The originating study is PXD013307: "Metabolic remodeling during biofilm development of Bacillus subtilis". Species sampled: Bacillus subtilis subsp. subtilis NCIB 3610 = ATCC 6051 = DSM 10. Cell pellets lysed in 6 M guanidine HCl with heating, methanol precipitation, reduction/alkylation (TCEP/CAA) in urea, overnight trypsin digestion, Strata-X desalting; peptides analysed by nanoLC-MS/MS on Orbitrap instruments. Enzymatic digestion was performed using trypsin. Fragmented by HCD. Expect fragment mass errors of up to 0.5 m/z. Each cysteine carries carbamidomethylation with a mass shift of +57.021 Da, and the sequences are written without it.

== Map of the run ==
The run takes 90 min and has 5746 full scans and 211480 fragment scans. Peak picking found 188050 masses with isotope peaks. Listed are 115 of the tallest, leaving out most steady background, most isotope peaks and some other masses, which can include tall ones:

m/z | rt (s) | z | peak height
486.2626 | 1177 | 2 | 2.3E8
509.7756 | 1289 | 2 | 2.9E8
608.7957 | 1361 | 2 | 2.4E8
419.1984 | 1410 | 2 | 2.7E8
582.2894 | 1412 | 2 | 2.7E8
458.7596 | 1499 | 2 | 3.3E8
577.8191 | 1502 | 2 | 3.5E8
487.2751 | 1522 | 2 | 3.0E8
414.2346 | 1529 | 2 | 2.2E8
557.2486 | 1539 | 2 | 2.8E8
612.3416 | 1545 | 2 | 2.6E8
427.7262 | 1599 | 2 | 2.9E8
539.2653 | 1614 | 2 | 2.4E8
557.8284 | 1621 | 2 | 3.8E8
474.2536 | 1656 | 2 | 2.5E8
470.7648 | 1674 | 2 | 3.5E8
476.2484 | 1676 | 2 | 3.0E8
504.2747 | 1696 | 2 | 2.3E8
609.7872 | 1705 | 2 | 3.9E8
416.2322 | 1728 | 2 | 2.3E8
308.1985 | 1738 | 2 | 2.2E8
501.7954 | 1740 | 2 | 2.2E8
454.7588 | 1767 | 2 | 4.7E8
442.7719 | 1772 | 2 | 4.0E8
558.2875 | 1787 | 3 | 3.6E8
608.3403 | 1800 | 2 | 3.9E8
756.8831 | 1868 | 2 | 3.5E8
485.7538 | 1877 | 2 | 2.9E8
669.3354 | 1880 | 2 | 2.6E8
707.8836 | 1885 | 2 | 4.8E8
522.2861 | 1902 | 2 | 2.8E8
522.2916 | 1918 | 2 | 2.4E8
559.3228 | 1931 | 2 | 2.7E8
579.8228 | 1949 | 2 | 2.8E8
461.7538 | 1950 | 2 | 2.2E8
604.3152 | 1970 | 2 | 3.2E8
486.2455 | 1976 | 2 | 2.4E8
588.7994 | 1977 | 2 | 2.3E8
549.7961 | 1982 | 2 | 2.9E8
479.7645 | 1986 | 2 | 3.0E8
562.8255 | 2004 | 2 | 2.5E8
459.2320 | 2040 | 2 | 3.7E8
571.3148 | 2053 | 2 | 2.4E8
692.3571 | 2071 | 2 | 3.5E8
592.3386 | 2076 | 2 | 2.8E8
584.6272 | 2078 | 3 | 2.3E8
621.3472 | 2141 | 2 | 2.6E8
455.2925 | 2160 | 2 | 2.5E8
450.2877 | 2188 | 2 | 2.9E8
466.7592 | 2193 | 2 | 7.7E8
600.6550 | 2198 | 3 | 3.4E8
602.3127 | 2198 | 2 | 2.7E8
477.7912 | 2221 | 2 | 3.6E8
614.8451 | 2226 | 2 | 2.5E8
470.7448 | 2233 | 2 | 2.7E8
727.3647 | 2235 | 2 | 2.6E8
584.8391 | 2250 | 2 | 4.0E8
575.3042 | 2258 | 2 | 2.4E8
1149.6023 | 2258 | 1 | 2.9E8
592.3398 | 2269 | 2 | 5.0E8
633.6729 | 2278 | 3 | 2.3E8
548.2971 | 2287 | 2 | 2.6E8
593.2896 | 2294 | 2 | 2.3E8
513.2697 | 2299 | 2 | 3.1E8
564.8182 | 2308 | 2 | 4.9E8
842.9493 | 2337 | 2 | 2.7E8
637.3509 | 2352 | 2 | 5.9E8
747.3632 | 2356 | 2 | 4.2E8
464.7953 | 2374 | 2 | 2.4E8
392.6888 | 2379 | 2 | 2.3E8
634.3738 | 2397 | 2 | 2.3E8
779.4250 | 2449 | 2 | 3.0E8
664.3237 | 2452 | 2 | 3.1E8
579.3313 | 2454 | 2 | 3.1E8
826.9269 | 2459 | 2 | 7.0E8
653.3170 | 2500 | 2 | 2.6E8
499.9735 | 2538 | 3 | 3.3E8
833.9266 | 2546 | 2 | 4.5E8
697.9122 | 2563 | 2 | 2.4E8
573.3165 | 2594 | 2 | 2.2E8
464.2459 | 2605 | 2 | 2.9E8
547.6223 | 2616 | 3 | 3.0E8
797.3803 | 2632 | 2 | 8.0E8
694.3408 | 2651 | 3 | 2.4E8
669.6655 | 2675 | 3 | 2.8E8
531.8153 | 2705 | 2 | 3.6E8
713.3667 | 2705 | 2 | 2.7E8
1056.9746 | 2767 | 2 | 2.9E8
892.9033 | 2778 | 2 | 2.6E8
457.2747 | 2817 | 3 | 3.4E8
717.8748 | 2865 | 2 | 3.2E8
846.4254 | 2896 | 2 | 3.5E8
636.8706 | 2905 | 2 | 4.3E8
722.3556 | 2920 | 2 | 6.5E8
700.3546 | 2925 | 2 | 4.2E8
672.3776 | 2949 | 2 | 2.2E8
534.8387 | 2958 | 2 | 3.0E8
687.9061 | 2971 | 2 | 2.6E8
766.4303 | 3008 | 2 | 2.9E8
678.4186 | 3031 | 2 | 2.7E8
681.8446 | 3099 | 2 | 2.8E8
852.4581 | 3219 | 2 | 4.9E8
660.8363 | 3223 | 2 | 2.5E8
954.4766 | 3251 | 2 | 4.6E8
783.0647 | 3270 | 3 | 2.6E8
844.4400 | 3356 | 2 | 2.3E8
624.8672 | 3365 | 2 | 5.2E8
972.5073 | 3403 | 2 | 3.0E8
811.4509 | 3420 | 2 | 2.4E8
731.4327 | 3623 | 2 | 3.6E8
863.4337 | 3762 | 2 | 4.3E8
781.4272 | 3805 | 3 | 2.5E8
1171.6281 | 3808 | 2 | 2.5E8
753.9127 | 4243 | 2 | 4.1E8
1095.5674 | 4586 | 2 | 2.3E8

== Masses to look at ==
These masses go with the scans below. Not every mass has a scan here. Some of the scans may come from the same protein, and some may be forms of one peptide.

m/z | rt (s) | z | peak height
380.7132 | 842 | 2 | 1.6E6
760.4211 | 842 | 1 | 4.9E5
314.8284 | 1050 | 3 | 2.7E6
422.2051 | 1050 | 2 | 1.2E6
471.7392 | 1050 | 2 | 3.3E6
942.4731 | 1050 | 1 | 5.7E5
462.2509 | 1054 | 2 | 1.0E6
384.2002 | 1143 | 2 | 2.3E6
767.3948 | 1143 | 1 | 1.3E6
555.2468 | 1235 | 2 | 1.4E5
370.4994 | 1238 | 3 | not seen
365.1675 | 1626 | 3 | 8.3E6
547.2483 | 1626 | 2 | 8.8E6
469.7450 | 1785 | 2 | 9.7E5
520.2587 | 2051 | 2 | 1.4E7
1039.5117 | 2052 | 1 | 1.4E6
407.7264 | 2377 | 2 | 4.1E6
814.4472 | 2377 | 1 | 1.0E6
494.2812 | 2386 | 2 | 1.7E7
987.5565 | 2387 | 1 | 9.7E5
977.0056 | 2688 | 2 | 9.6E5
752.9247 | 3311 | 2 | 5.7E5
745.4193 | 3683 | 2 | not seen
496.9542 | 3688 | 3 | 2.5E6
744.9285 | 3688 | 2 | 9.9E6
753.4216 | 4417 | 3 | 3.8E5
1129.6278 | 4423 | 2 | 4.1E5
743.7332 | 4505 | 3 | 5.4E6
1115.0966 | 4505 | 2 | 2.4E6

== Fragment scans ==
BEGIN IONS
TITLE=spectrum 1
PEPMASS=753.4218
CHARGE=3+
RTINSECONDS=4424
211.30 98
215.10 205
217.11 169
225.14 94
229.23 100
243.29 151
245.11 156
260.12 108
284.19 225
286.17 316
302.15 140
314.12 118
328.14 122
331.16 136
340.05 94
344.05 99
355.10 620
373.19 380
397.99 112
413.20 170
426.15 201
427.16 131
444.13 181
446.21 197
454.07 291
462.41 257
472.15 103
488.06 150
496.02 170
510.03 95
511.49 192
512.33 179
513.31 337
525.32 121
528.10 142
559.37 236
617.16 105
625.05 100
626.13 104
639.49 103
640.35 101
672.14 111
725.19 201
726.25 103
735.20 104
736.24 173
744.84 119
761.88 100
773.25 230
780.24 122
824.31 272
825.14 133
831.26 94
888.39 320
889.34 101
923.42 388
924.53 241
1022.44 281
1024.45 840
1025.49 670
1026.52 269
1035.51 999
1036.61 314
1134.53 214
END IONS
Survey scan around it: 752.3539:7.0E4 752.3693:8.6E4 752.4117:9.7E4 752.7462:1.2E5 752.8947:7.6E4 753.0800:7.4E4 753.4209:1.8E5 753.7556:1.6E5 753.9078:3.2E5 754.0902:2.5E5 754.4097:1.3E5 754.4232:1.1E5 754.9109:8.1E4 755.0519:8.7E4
Putative peptide: VPNADIDVVVVIPFYEVLTR
Match confidence: probable
From: Homoserine kinase (thrB, P04948)
Fragment matches: 617.16 (y5), 725.19 (b7), 726.25 (b7 M+1), 780.24 (y6), 824.31 (b8), 923.42 (b9), 924.53 (b9 M+1), 1022.44 (b10), 1024.45 (y8), 1025.49 (y8 M+1)

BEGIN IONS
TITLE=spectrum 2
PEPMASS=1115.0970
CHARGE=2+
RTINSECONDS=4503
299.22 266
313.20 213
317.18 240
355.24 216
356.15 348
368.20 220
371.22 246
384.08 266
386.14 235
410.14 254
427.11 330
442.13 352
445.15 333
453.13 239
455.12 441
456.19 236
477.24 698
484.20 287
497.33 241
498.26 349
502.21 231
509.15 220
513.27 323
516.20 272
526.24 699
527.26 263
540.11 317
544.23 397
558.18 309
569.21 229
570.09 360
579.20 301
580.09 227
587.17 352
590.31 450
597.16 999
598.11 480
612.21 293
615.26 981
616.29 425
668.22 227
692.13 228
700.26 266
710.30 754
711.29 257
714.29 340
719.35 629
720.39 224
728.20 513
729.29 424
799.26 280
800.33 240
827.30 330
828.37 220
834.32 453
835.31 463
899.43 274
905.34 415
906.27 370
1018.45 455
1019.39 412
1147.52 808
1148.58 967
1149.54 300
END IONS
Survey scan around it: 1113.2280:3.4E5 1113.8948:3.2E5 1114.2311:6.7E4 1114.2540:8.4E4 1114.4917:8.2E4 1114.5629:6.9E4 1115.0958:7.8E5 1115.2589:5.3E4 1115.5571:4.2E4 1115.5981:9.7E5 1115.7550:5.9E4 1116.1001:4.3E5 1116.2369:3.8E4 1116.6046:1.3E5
Putative peptide: GLGSSAAAIVAAIELADELCGLK
Match confidence: secure
From: Homoserine kinase (thrB, P04948)
Fragment matches: 299.22 (y3-H2O), 317.18 (y3), 384.08 (b5-H2O), 477.24 (y4), 516.20 (a7), 526.24 (b7-H2O), 527.26 (b7-H2O M+1), 544.23 (b7), 590.31 (y5), 615.26 (b8), 616.29 (b8 M+1), 700.26 (a9), 710.30 (b9-H2O), 711.29 (b9-H2O M+1), 719.35 (y6), 720.39 (y6 M+1), 728.20 (b9), 827.30 (b10), 828.37 (b10 M+1), 834.32 (y7), 905.34 (y8), 1018.45 (y9), 1147.52 (y10)

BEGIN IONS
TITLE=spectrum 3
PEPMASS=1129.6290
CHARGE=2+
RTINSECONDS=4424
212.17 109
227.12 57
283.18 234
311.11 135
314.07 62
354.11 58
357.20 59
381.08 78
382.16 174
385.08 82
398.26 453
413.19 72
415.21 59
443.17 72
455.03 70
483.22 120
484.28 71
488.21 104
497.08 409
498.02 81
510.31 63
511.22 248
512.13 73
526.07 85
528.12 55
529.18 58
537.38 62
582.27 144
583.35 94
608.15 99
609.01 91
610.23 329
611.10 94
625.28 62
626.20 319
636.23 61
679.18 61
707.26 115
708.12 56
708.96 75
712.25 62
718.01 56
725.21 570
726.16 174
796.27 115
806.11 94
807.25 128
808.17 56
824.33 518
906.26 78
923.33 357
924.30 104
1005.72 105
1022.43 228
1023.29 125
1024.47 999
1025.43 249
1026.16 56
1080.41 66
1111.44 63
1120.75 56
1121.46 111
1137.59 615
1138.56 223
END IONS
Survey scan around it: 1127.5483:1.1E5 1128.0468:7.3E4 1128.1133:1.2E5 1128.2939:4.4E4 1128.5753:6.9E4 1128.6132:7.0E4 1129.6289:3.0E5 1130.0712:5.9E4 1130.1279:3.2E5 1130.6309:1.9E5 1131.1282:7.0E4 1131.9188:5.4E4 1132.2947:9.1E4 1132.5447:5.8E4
Same neutral mass as scan 1, in a different charge state and at about the same time. Recurring here: that scan's b7, b8, b9, b10 and y8.
Putative peptide: VPNADIDVVVVIPFYEVLTR
Match confidence: secure
From: Homoserine kinase (thrB, P04948)
Fragment matches: 283.18 (a3), 311.11 (b3), 354.11 (a4), 382.16 (b4), 488.21 (y4), 497.08 (b5), 498.02 (b5 M+1), 582.27 (a6), 610.23 (b6), 611.10 (b6 M+1), 707.26 (b7-H2O), 708.12 (b7-H2O M+1), 718.01 (y12++), 725.21 (b7), 726.16 (b7 M+1), 796.27 (a8), 807.25 (b8-NH3), 808.17 (b8-NH3 M+1), 824.33 (b8), 906.26 (b9-NH3), 923.33 (b9), 924.30 (b9 M+1), 1022.43 (b10), 1023.29 (b10 M+1), 1024.47 (y8), 1025.43 (y8 M+1), 1121.46 (b11), 1137.59 (y9), 1138.56 (y9 M+1)

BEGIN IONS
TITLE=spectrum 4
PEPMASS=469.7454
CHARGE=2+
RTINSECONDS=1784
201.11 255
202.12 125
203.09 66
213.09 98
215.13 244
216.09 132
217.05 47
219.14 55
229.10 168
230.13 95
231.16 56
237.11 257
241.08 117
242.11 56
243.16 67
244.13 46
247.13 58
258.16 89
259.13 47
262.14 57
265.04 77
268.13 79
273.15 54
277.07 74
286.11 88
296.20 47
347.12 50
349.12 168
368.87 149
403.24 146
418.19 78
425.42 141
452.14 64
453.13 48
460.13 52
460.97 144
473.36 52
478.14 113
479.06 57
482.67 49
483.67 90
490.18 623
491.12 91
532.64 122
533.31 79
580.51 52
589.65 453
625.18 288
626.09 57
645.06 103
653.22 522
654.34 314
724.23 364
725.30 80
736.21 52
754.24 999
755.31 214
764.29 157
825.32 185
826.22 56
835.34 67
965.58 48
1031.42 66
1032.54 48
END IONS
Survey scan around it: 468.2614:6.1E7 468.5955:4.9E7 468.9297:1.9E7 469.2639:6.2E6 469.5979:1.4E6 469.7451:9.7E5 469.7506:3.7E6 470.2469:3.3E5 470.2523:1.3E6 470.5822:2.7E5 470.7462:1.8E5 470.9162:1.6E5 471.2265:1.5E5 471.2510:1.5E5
Putative peptide: LTVFESDK
Match confidence: secure
From: Homoserine kinase (thrB, P04948)
Fragment matches: 215.13 (b2), 262.14 (y2), 286.11 (a3), 296.20 (b3-H2O), 349.12 (y3), 460.13 (y4-H2O), 460.97 (p-H2O++), 478.14 (y4), 625.18 (y5), 626.09 (y5 M+1), 724.23 (y6), 725.30 (y6 M+1), 764.29 (a7), 825.32 (y7), 826.22 (y7 M+1)

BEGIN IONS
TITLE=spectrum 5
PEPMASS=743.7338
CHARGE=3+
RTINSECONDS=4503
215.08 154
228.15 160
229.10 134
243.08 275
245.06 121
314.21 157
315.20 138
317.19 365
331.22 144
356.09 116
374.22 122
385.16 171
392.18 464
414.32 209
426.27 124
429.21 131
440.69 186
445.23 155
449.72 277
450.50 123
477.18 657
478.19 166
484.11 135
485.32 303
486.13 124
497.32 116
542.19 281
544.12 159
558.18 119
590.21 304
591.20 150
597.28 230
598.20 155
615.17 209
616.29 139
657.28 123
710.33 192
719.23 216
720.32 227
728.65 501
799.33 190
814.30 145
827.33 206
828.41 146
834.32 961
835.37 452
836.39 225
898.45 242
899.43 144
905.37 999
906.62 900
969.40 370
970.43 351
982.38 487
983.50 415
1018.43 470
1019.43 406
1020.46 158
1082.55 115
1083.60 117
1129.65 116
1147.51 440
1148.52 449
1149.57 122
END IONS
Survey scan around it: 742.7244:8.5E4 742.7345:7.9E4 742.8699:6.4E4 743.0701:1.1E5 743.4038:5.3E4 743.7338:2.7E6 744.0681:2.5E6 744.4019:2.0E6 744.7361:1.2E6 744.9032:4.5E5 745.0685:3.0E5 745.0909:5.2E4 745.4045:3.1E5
Same neutral mass as scan 2, in a different charge state and at about the same time. Shared peaks include that scan's y3, y4, y5, y6, y7, y8, y9 and y10.
Putative peptide: GLGSSAAAIVAAIELADELCGLK
Match confidence: secure
From: Homoserine kinase (thrB, P04948)
Fragment matches: 228.15 (b3), 243.08 (y2-NH3), 317.19 (y3), 440.69 (b11-H2O++), 449.72 (b11++), 477.18 (y4), 478.19 (y4 M+1), 485.32 (b12++), 544.12 (b7), 590.21 (y5), 591.20 (y5 M+1), 597.28 (b8-H2O or b14-H2O++), 615.17 (b8), 710.33 (b9-H2O), 719.23 (y6), 827.33 (b10), 834.32 (y7), 835.37 (y7 M+1), 898.45 (b11), 899.43 (b11 M+1), 905.37 (y8), 969.40 (b12), 1018.43 (y9), 1082.55 (b13), 1147.51 (y10)

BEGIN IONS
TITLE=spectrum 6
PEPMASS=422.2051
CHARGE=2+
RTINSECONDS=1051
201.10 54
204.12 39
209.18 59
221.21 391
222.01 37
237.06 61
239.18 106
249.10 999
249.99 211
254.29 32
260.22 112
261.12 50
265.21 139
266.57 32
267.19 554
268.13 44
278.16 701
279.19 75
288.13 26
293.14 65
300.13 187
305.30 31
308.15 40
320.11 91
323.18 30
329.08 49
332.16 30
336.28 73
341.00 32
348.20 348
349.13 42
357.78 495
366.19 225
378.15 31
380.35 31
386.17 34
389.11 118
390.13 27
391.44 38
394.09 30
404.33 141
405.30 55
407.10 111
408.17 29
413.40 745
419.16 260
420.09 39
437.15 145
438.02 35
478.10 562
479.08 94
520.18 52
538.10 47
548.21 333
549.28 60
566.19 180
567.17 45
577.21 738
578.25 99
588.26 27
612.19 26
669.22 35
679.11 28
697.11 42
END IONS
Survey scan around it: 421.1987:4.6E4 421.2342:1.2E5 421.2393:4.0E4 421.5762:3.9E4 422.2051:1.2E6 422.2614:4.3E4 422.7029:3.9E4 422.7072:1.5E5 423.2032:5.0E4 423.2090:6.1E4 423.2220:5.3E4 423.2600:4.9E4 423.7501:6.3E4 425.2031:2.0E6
Putative peptide: EHVAEMK
Match confidence: secure
From: Homoserine kinase (thrB, P04948)
Fragment matches: 239.18 (a2), 249.10 (b2-H2O), 267.19 (b2), 278.16 (y2), 348.20 (b3-H2O), 357.78 (y6++), 366.19 (b3), 389.11 (y3-H2O), 407.10 (y3), 408.17 (y3 M+1), 413.40 (p-H2O++), 419.16 (b4-H2O), 420.09 (b4-H2O M+1), 437.15 (b4), 438.02 (b4 M+1), 478.10 (y4), 479.08 (y4 M+1), 548.21 (b5-H2O), 549.28 (b5-H2O M+1), 566.19 (b5), 567.17 (b5 M+1), 577.21 (y5), 578.25 (y5 M+1)

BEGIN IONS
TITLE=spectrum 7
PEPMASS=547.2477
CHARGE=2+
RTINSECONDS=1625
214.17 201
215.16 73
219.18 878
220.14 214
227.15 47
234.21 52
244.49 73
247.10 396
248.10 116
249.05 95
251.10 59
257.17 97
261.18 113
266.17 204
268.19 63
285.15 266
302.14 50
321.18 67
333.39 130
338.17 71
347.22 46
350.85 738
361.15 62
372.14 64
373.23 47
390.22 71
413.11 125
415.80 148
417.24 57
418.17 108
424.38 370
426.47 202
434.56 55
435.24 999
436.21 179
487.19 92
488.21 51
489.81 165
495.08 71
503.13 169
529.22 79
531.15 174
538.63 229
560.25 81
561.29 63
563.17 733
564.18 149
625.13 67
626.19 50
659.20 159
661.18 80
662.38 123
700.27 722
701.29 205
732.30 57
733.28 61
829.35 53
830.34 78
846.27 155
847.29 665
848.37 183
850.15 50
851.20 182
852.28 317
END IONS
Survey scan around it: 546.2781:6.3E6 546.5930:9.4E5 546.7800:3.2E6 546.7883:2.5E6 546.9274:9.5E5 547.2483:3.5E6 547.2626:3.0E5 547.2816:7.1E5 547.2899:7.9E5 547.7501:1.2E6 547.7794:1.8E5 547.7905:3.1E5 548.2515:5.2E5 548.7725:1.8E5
Putative peptide: DMFHQPYR
Match confidence: secure
From: Homoserine kinase (thrB, P04948)
Fragment matches: 219.18 (a2), 247.10 (b2), 266.17 (b4++), 338.17 (y2), 350.85 (y5++), 417.24 (y3-H2O), 418.17 (y3-NH3), 424.38 (y6++), 435.24 (y3), 436.21 (y3 M+1), 489.81 (y7++), 531.15 (b4), 563.17 (y4), 564.18 (y4 M+1), 659.20 (b5), 700.27 (y5), 701.29 (y5 M+1), 829.35 (y6-H2O), 830.34 (y6-NH3), 847.29 (y6), 848.37 (y6 M+1)

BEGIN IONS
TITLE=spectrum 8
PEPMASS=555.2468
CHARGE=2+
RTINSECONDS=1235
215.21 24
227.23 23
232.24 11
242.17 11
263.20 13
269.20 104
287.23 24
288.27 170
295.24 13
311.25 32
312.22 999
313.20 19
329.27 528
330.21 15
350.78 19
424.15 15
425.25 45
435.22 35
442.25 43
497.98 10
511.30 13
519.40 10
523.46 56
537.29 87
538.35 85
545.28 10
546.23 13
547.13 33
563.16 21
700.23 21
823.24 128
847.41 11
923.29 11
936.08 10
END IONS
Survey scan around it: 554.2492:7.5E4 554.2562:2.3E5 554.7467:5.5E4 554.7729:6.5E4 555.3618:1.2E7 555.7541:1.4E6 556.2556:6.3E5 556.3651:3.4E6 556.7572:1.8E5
Relative to scan 7, this peptide measures about 16.00 Da heavier. Recurring here: that scan's y3, y4 and y5. Shifted by that mass: scan 7's b4 to 547.13.
Putative peptide: DM[Oxidation]FHQPYR
Match confidence: secure
From: Homoserine kinase (thrB, P04948)
Fragment matches: 329.27 (b5-H2O++), 435.22 (y3), 547.13 (b4), 563.16 (y4), 700.23 (y5)

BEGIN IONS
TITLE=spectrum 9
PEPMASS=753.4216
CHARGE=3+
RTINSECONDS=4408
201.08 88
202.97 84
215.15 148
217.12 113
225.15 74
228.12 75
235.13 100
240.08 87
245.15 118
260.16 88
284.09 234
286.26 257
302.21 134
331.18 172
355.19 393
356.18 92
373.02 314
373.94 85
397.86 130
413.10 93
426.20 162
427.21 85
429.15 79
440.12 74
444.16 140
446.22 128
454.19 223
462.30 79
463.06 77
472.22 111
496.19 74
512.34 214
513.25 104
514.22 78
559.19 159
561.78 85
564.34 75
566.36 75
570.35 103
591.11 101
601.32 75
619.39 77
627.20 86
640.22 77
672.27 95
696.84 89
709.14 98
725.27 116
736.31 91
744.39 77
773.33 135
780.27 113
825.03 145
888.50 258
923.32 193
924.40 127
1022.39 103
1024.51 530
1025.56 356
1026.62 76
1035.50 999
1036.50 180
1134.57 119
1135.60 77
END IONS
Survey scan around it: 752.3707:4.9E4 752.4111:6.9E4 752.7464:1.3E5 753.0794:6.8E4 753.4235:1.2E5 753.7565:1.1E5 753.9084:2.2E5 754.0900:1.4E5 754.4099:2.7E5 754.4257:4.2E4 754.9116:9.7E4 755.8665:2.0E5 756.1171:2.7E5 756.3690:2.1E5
The same neutral mass as scan 3, at another charge and at about the same time. Recurring here: that scan's b7, b9 and y8.
Putative peptide: VPNADIDVVVVIPFYEVLTR
Match confidence: probable
From: Homoserine kinase (thrB, P04948)
Fragment matches: 462.30 (b9++), 561.78 (b11++), 725.27 (b7), 780.27 (y6), 825.03 (y14++), 923.32 (b9), 924.40 (b9 M+1), 1024.51 (y8), 1025.56 (y8 M+1)

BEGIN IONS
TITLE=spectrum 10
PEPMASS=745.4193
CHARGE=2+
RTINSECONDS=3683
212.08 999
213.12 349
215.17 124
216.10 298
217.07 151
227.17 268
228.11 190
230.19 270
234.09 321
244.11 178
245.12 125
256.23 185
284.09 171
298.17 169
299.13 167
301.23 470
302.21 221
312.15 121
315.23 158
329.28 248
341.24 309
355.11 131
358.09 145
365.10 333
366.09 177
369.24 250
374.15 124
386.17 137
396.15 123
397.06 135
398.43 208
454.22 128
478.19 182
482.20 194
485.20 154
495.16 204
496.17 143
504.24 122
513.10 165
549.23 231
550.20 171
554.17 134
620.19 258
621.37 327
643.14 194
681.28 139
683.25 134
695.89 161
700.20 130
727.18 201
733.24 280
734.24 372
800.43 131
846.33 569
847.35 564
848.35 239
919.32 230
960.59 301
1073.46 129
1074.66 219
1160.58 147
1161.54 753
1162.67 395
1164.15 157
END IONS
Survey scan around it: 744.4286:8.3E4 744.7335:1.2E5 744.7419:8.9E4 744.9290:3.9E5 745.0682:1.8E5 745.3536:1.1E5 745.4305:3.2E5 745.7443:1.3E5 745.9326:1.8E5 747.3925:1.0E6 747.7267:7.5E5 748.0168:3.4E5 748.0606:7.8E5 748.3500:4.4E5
Putative peptide: no reliable match

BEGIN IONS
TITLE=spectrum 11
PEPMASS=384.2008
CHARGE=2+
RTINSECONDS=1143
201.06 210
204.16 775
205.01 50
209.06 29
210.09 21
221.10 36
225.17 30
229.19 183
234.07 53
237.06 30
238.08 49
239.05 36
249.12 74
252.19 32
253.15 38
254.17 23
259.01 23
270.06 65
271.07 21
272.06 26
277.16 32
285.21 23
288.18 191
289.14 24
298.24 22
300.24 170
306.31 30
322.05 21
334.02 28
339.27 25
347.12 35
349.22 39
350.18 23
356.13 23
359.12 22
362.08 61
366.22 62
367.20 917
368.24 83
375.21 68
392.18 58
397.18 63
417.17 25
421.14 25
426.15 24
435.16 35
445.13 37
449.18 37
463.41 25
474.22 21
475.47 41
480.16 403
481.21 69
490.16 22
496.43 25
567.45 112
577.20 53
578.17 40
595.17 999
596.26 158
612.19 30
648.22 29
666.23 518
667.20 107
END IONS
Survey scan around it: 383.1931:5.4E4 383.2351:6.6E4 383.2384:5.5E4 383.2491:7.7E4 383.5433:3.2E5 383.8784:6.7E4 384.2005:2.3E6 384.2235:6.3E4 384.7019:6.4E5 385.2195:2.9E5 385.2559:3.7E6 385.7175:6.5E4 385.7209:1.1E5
Putative peptide: TADLYGK
Match confidence: secure
From: Homoserine kinase (thrB, P04948)
Fragment matches: 204.16 (y2), 270.06 (b3-H2O), 288.18 (b3), 367.20 (y3), 368.24 (y3 M+1), 480.16 (y4), 481.21 (y4 M+1), 595.17 (y5), 596.26 (y5 M+1), 666.23 (y6), 667.20 (y6 M+1)

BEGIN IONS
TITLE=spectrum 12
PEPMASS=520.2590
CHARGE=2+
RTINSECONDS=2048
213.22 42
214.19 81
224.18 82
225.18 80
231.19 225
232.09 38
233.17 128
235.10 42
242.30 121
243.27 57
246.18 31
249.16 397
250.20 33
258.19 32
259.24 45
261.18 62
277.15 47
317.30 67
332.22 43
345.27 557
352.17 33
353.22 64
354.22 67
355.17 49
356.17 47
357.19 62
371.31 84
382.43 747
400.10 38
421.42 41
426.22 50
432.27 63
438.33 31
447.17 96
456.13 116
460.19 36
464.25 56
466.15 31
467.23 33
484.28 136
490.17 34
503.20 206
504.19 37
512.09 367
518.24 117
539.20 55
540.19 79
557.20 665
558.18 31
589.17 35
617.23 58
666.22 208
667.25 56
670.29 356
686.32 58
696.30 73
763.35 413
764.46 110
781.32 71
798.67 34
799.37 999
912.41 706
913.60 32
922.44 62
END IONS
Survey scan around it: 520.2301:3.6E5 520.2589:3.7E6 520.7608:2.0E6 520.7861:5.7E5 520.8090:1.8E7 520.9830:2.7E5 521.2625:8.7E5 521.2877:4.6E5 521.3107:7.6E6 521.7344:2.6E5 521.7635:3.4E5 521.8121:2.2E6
Putative peptide: EFPYADAVK
Match confidence: probable
From: Homoserine kinase (thrB, P04948)
Fragment matches: 246.18 (y2), 249.16 (a2), 277.15 (b2), 317.30 (y3), 382.43 (y7++), 432.27 (y4), 456.13 (y8++), 503.20 (y5), 504.19 (y5 M+1), 512.09 (p-NH3++), 666.22 (y6), 667.25 (y6 M+1), 763.35 (y7), 764.46 (y7 M+1)

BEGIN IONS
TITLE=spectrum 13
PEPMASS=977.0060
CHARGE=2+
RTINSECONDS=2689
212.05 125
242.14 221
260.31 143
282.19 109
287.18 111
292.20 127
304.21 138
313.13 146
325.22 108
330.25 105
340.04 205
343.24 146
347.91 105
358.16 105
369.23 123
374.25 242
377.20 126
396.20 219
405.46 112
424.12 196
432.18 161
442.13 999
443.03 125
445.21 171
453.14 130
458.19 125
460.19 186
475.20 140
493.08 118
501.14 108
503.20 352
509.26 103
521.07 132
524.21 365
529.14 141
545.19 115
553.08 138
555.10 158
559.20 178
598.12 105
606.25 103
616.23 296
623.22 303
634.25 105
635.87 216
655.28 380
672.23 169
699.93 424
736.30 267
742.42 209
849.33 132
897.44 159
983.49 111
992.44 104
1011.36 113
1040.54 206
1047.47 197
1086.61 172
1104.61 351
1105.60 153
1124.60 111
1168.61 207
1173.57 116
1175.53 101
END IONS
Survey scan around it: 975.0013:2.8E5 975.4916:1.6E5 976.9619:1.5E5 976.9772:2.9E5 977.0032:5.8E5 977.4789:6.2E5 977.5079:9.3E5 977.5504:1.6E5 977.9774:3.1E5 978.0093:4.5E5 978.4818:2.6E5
Putative peptide: GAYGTALSGAGPTILVM[Oxidation]TEK
Match confidence: secure
From: Homoserine kinase (thrB, P04948)
Fragment matches: 292.20 (b3), 377.20 (y3), 432.18 (b5-H2O), 503.20 (b6-H2O), 521.07 (b6), 524.21 (y4), 606.25 (a7 or y5-NH3), 616.23 (b7-H2O), 623.22 (y5), 634.25 (b7), 736.30 (y6), 849.33 (b10 or y7), 1047.47 (y9), 1104.61 (y10), 1105.60 (y10 M+1), 1175.53 (y11)

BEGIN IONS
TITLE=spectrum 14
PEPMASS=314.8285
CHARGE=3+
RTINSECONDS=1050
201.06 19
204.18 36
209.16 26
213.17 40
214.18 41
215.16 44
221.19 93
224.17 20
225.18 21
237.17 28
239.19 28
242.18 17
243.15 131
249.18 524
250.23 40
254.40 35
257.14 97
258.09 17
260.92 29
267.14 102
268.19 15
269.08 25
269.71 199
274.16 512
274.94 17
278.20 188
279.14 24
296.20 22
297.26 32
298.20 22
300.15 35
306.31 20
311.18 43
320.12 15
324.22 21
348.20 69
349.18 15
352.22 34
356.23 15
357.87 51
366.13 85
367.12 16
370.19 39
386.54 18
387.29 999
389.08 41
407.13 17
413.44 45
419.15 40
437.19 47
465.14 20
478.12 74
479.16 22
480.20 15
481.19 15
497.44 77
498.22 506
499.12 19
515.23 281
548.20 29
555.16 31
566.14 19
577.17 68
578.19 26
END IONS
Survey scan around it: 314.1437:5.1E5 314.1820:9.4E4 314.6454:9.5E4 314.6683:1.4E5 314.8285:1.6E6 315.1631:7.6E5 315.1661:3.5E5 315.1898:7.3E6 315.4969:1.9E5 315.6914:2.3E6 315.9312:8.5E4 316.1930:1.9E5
Compared with scan 6, the neutral mass is about 99.07 Da heavier. The two peak together, so the shorter may have broken off the longer in the ion source. Recurring here: that scan's y2, y4 and y5. Moved by the same mass: scan 6's b2 to 366.13 (b3 here), b3 to 465.14 (b4 here).
Putative peptide: VEHVAEMK
Match confidence: probable
From: Homoserine kinase (thrB, P04948)
Fragment matches: 278.20 (y2), 366.13 (b3), 367.12 (b3 M+1), 465.14 (b4), 478.12 (y4), 479.16 (y4 M+1), 577.17 (y5), 578.19 (y5 M+1)

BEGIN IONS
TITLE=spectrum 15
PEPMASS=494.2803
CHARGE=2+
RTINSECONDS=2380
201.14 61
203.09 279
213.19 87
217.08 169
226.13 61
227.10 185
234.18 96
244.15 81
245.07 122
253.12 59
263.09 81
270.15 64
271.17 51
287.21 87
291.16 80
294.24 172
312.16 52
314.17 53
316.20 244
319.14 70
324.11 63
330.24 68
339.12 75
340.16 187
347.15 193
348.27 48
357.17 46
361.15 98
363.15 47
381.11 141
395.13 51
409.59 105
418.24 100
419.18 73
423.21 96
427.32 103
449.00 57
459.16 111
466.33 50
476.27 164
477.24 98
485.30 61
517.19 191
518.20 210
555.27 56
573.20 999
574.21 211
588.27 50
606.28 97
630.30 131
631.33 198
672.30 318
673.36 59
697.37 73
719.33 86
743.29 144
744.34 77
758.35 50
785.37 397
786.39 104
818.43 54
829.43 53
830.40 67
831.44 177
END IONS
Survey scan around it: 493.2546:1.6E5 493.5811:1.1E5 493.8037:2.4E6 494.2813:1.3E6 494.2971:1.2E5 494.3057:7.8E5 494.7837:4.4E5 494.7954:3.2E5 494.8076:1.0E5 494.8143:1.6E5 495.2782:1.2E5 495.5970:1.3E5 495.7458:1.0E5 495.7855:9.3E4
Putative peptide: AMLVPELSK
Match confidence: secure
From: Homoserine kinase (thrB, P04948)
Fragment matches: 203.09 (b2), 217.08 (y2-NH3), 234.18 (y2), 287.21 (y5++), 316.20 (b3), 347.15 (y3), 459.16 (y4-NH3 or y8++), 476.27 (y4), 485.30 (p-H2O++), 555.27 (y5-H2O), 573.20 (y5), 574.21 (y5 M+1), 672.30 (y6), 673.36 (y6 M+1), 785.37 (y7), 786.39 (y7 M+1)

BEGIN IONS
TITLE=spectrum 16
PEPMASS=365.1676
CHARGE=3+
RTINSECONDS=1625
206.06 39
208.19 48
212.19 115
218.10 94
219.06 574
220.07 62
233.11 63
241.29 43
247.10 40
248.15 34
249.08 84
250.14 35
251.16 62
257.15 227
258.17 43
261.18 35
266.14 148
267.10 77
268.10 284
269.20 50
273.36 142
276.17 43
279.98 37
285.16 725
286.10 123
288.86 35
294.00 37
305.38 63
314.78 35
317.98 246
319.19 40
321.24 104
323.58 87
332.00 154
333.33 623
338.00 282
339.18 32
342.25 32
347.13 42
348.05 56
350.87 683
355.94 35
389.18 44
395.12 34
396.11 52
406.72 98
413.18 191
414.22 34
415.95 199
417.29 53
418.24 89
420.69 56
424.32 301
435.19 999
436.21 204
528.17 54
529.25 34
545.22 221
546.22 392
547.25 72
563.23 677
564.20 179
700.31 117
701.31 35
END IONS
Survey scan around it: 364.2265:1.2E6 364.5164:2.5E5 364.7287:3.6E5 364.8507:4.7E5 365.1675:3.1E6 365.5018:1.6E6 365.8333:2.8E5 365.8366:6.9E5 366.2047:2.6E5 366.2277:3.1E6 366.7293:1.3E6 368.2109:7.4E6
The same neutral mass as scan 7, in a different charge state and at about the same time. The peaks in common include scan 7's b2, b4++, y2, y3, y4, y5, y5++ and y6++.
Putative peptide: DMFHQPYR
Match confidence: secure
From: Homoserine kinase (thrB, P04948)
Fragment matches: 218.10 (y3++), 219.06 (a2), 247.10 (b2), 257.15 (b4-H2O++), 266.14 (b4++), 338.00 (y2), 350.87 (y5++), 418.24 (y3-NH3), 424.32 (y6++), 435.19 (y3), 436.21 (y3 M+1), 563.23 (y4), 564.20 (y4 M+1), 700.31 (y5), 701.31 (y5 M+1)

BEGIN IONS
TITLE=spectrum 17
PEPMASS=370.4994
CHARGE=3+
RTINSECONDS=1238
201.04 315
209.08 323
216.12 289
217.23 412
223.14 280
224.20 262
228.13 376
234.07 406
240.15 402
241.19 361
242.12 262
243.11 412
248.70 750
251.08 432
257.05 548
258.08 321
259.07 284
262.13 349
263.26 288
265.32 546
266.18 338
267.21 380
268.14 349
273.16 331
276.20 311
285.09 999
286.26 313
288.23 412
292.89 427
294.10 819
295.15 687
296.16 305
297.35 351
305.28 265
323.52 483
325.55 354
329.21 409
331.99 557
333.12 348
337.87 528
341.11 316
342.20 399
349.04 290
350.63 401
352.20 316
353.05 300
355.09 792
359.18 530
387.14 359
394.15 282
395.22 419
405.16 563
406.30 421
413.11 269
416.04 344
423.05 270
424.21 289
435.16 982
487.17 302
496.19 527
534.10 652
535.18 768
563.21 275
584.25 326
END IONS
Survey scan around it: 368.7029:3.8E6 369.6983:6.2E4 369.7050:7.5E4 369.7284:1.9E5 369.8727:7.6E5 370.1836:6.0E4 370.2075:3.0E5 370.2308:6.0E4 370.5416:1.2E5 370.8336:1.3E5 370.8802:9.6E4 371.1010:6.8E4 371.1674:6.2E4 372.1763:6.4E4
Compared with scan 16, this peptide measures about 16.00 Da heavier. Recurring here: that scan's y3, y4, y5++ and y6++.
Putative peptide: DM[Oxidation]FHQPYR
Match confidence: probable
From: Homoserine kinase (thrB, P04948)
Fragment matches: 350.63 (y5++), 424.21 (y6++), 435.16 (y3), 563.21 (y4)

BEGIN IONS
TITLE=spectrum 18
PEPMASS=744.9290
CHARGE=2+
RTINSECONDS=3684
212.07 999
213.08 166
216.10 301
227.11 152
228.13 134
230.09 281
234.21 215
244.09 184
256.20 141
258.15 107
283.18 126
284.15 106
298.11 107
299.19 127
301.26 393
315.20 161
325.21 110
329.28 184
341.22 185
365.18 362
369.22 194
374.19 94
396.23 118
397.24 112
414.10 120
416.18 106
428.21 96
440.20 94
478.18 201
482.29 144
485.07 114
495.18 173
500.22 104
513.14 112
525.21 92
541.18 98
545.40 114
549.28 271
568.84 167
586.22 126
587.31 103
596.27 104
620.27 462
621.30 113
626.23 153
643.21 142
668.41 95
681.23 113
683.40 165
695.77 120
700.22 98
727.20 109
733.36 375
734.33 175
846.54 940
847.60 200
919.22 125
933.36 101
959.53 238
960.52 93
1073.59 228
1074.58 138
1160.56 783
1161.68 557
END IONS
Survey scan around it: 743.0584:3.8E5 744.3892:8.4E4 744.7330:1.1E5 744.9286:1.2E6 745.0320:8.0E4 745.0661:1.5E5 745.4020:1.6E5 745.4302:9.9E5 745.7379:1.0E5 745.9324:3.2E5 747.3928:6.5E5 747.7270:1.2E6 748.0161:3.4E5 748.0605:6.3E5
Putative peptide: ASAVSNILIAAIMSK
Match confidence: secure
From: Homoserine kinase (thrB, P04948)
Fragment matches: 212.07 (b3-H2O), 216.10 (y2-H2O), 230.09 (b3), 234.21 (y2), 329.28 (b4), 365.18 (y3), 416.18 (b5), 478.18 (y4), 513.14 (b6-NH3), 549.28 (y5), 620.27 (y6), 621.30 (y6 M+1), 626.23 (b7-NH3), 643.21 (b7), 733.36 (y7), 734.33 (y7 M+1), 846.54 (y8), 847.60 (y8 M+1), 959.53 (y9), 960.52 (y9 M+1), 1073.59 (y10), 1074.58 (y10 M+1), 1160.56 (y11), 1161.68 (y11 M+1)

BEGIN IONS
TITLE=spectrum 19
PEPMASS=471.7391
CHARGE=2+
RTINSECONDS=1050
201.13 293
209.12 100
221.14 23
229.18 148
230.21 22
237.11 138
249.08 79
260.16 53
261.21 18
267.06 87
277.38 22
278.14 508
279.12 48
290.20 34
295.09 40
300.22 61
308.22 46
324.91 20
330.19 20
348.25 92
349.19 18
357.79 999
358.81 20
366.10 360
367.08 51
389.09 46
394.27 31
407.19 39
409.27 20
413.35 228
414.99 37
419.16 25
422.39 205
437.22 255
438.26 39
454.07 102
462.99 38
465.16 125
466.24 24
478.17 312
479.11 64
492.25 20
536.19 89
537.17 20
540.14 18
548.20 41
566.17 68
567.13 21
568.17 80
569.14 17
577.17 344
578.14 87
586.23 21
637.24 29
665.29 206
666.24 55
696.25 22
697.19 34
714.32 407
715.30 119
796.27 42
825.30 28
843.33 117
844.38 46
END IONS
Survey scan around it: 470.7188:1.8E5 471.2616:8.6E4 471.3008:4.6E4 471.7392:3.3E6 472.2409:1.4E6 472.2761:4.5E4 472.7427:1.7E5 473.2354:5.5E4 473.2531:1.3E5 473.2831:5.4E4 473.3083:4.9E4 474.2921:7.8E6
The same neutral mass as scan 14, in a different charge state and at about the same time. Recurring here: that scan's b3, b4, y2, y4 and y5.
Putative peptide: VEHVAEMK
Match confidence: secure
From: Homoserine kinase (thrB, P04948)
Fragment matches: 201.13 (a2), 229.18 (b2), 278.14 (y2), 348.25 (b3-H2O), 357.79 (y6++), 366.10 (b3), 367.08 (b3 M+1), 389.09 (y3-H2O), 407.19 (y3), 413.35 (y7-H2O++), 422.39 (y7++), 437.22 (a4), 465.16 (b4), 466.24 (b4 M+1), 478.17 (y4), 479.11 (y4 M+1), 536.19 (b5), 537.17 (b5 M+1), 577.17 (y5), 578.14 (y5 M+1), 637.24 (a6), 665.29 (b6), 666.24 (b6 M+1), 696.25 (y6-H2O), 714.32 (y6), 715.30 (y6 M+1), 796.27 (b7), 825.30 (y7-H2O), 843.33 (y7), 844.38 (y7 M+1)

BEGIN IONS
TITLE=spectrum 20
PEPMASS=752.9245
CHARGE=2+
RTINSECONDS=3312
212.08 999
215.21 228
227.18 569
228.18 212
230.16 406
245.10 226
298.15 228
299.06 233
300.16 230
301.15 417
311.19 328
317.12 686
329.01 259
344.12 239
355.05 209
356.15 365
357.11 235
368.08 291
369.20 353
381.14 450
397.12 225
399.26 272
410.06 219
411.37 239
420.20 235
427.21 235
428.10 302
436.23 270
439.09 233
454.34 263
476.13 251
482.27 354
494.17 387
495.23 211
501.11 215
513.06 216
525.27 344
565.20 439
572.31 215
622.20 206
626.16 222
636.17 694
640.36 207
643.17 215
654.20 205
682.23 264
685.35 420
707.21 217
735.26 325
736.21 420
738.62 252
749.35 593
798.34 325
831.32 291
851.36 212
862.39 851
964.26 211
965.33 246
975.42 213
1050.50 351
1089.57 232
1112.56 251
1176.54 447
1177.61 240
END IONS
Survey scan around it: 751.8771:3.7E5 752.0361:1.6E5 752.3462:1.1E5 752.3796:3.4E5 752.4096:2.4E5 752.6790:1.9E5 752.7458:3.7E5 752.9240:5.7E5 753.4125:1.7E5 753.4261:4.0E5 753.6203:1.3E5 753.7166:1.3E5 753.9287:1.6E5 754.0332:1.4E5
Against scan 18, this peptide measures about 15.99 Da heavier. Recurring here: that scan's b3, b4 and b7. Shifted by that mass: scan 18's y3 to 381.14, y4 to 494.17, y5 to 565.20, y6 to 636.17, y7 to 749.35.
Putative peptide: ASAVSNILIAAIM[Oxidation]SK
Match confidence: secure
From: Homoserine kinase (thrB, P04948)
Fragment matches: 212.08 (b3-H2O), 230.16 (b3), 329.01 (b4), 381.14 (y3), 476.13 (y4-H2O), 494.17 (y4), 513.06 (b6-NH3), 565.20 (y5), 626.16 (b7-NH3), 636.17 (y6), 643.17 (b7), 749.35 (y7), 851.36 (b9-H2O), 862.39 (y8), 975.42 (y9), 1089.57 (y10), 1176.54 (y11), 1177.61 (y11 M+1)

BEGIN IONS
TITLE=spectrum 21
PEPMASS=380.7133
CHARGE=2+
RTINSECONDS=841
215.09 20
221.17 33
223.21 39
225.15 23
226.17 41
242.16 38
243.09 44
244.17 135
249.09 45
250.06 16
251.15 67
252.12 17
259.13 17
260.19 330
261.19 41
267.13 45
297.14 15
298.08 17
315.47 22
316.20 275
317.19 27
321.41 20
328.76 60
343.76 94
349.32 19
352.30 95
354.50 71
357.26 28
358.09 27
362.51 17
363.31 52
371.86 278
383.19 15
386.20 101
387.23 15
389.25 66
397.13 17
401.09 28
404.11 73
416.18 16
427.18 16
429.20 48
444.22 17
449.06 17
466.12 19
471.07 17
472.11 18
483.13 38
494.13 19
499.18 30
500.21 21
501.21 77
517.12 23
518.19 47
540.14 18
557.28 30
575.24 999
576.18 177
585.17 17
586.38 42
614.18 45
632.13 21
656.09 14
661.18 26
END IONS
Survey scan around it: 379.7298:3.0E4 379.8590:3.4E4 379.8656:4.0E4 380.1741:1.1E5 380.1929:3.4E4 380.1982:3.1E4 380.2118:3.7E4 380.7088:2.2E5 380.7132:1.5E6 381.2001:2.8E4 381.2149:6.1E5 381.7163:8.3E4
Putative peptide: GKGEELK
Match confidence: secure
From: Homoserine kinase (thrB, P04948)
Fragment matches: 225.15 (b3-H2O), 242.16 (y2-H2O), 260.19 (y2), 352.30 (y6++), 371.86 (p-H2O++), 389.25 (y3), 483.13 (b5-H2O), 518.19 (y4), 557.28 (y5-H2O), 575.24 (y5), 576.18 (y5 M+1), 614.18 (b6)

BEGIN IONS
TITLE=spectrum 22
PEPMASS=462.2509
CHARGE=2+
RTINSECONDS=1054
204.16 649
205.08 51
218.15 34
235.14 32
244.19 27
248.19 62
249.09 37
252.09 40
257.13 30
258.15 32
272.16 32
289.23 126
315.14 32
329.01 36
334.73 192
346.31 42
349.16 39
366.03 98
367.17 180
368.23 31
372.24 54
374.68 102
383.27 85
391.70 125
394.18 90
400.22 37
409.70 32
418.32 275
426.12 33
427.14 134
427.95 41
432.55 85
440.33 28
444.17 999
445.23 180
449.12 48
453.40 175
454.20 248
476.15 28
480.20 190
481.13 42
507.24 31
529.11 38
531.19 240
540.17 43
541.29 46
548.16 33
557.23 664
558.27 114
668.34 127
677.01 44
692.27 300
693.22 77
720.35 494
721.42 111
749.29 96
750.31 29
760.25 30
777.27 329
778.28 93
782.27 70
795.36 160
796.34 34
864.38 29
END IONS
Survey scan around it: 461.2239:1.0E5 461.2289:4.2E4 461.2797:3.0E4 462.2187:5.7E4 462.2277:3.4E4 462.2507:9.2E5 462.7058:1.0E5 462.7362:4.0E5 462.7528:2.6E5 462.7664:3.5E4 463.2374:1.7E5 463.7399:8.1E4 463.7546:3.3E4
Compared with scan 11, the neutral mass is about 156.10 Da heavier. Recurring here: scan 11's y2, y3 and y4. Shifted by that mass: scan 11's b3 to 444.17 (b4 here).
Putative peptide: RTADLYGK
Match confidence: secure
From: Homoserine kinase (thrB, P04948)
Fragment matches: 204.16 (y2), 258.15 (b2), 289.23 (y5-H2O++), 349.16 (y3-H2O), 367.17 (y3), 368.23 (y3 M+1), 426.12 (b4-H2O), 427.14 (b4-NH3), 427.95 (b4-NH3 M+1), 444.17 (b4), 445.23 (b4 M+1), 453.40 (p-H2O++), 480.20 (y4), 481.13 (y4 M+1), 540.17 (b5-NH3), 557.23 (b5), 558.27 (b5 M+1), 720.35 (b6), 721.42 (b6 M+1), 749.29 (y7-H2O), 760.25 (b7-NH3), 777.27 (b7), 778.28 (b7 M+1)

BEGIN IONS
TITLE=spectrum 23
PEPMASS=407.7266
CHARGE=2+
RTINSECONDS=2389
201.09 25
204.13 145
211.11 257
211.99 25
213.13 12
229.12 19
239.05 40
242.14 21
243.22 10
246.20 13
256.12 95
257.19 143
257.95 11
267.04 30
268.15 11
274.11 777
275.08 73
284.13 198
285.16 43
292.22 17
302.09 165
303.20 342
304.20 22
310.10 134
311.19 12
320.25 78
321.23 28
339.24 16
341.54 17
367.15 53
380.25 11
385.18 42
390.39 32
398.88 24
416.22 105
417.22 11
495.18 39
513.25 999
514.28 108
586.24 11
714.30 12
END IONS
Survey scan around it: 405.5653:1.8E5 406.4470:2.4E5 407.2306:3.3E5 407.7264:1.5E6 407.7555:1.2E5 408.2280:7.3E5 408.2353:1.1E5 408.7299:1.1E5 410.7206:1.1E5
Putative peptide: DWPLVGK
Match confidence: secure
From: Homoserine kinase (thrB, P04948)
Fragment matches: 204.13 (y2), 257.19 (y5++), 274.11 (a2), 284.13 (b2-H2O), 302.09 (b2), 303.20 (y3), 398.88 (p-H2O++), 416.22 (y4), 417.22 (y4 M+1), 513.25 (y5), 514.28 (y5 M+1)

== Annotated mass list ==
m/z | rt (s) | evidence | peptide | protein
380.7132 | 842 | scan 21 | GKGEELK | thrB
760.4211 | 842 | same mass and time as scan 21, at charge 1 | GKGEELK | thrB
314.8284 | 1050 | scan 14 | VEHVAEMK | thrB
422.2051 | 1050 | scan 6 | EHVAEMK | thrB
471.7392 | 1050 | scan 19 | VEHVAEMK | thrB
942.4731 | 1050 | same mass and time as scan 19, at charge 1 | VEHVAEMK | thrB
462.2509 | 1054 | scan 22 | RTADLYGK | thrB
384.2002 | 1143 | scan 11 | TADLYGK | thrB
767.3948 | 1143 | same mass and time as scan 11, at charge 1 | TADLYGK | thrB
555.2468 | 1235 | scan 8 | DM[Oxidation]FHQPYR | thrB
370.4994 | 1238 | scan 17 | DM[Oxidation]FHQPYR | thrB
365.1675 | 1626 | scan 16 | DMFHQPYR | thrB
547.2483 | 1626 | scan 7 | DMFHQPYR | thrB
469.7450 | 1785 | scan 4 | LTVFESDK | thrB
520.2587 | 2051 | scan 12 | EFPYADAVK | thrB
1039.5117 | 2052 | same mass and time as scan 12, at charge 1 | EFPYADAVK | thrB
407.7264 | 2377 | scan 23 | DWPLVGK | thrB
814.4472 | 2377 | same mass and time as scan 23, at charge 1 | DWPLVGK | thrB
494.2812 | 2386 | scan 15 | AMLVPELSK | thrB
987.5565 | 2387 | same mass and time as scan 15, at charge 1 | AMLVPELSK | thrB
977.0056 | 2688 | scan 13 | GAYGTALSGAGPTILVM[Oxidation]TEK | thrB
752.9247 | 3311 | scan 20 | ASAVSNILIAAIM[Oxidation]SK | thrB
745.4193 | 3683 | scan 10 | unknown | -
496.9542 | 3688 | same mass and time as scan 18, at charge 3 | ASAVSNILIAAIMSK | thrB
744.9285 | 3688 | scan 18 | ASAVSNILIAAIMSK | thrB
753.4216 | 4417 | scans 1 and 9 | VPNADIDVVVVIPFYEVLTR | thrB
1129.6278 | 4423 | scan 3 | VPNADIDVVVVIPFYEVLTR | thrB
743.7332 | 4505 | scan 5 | GLGSSAAAIVAAIELADELCGLK | thrB
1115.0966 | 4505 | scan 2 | GLGSSAAAIVAAIELADELCGLK | thrB

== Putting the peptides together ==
- Scans 1, 2, 3, 4, 5, 6, 7, 8, 9, 11, 12, 13, 14, 15, 16, 17, 18, 19, 20, 21, 22 and 23: 14 peptides of Homoserine kinase (thrB, P04948). These scans cover residues 36-43, 70-77, 95-117, 160-179, 188-218 and 223-274 of its 309 residues.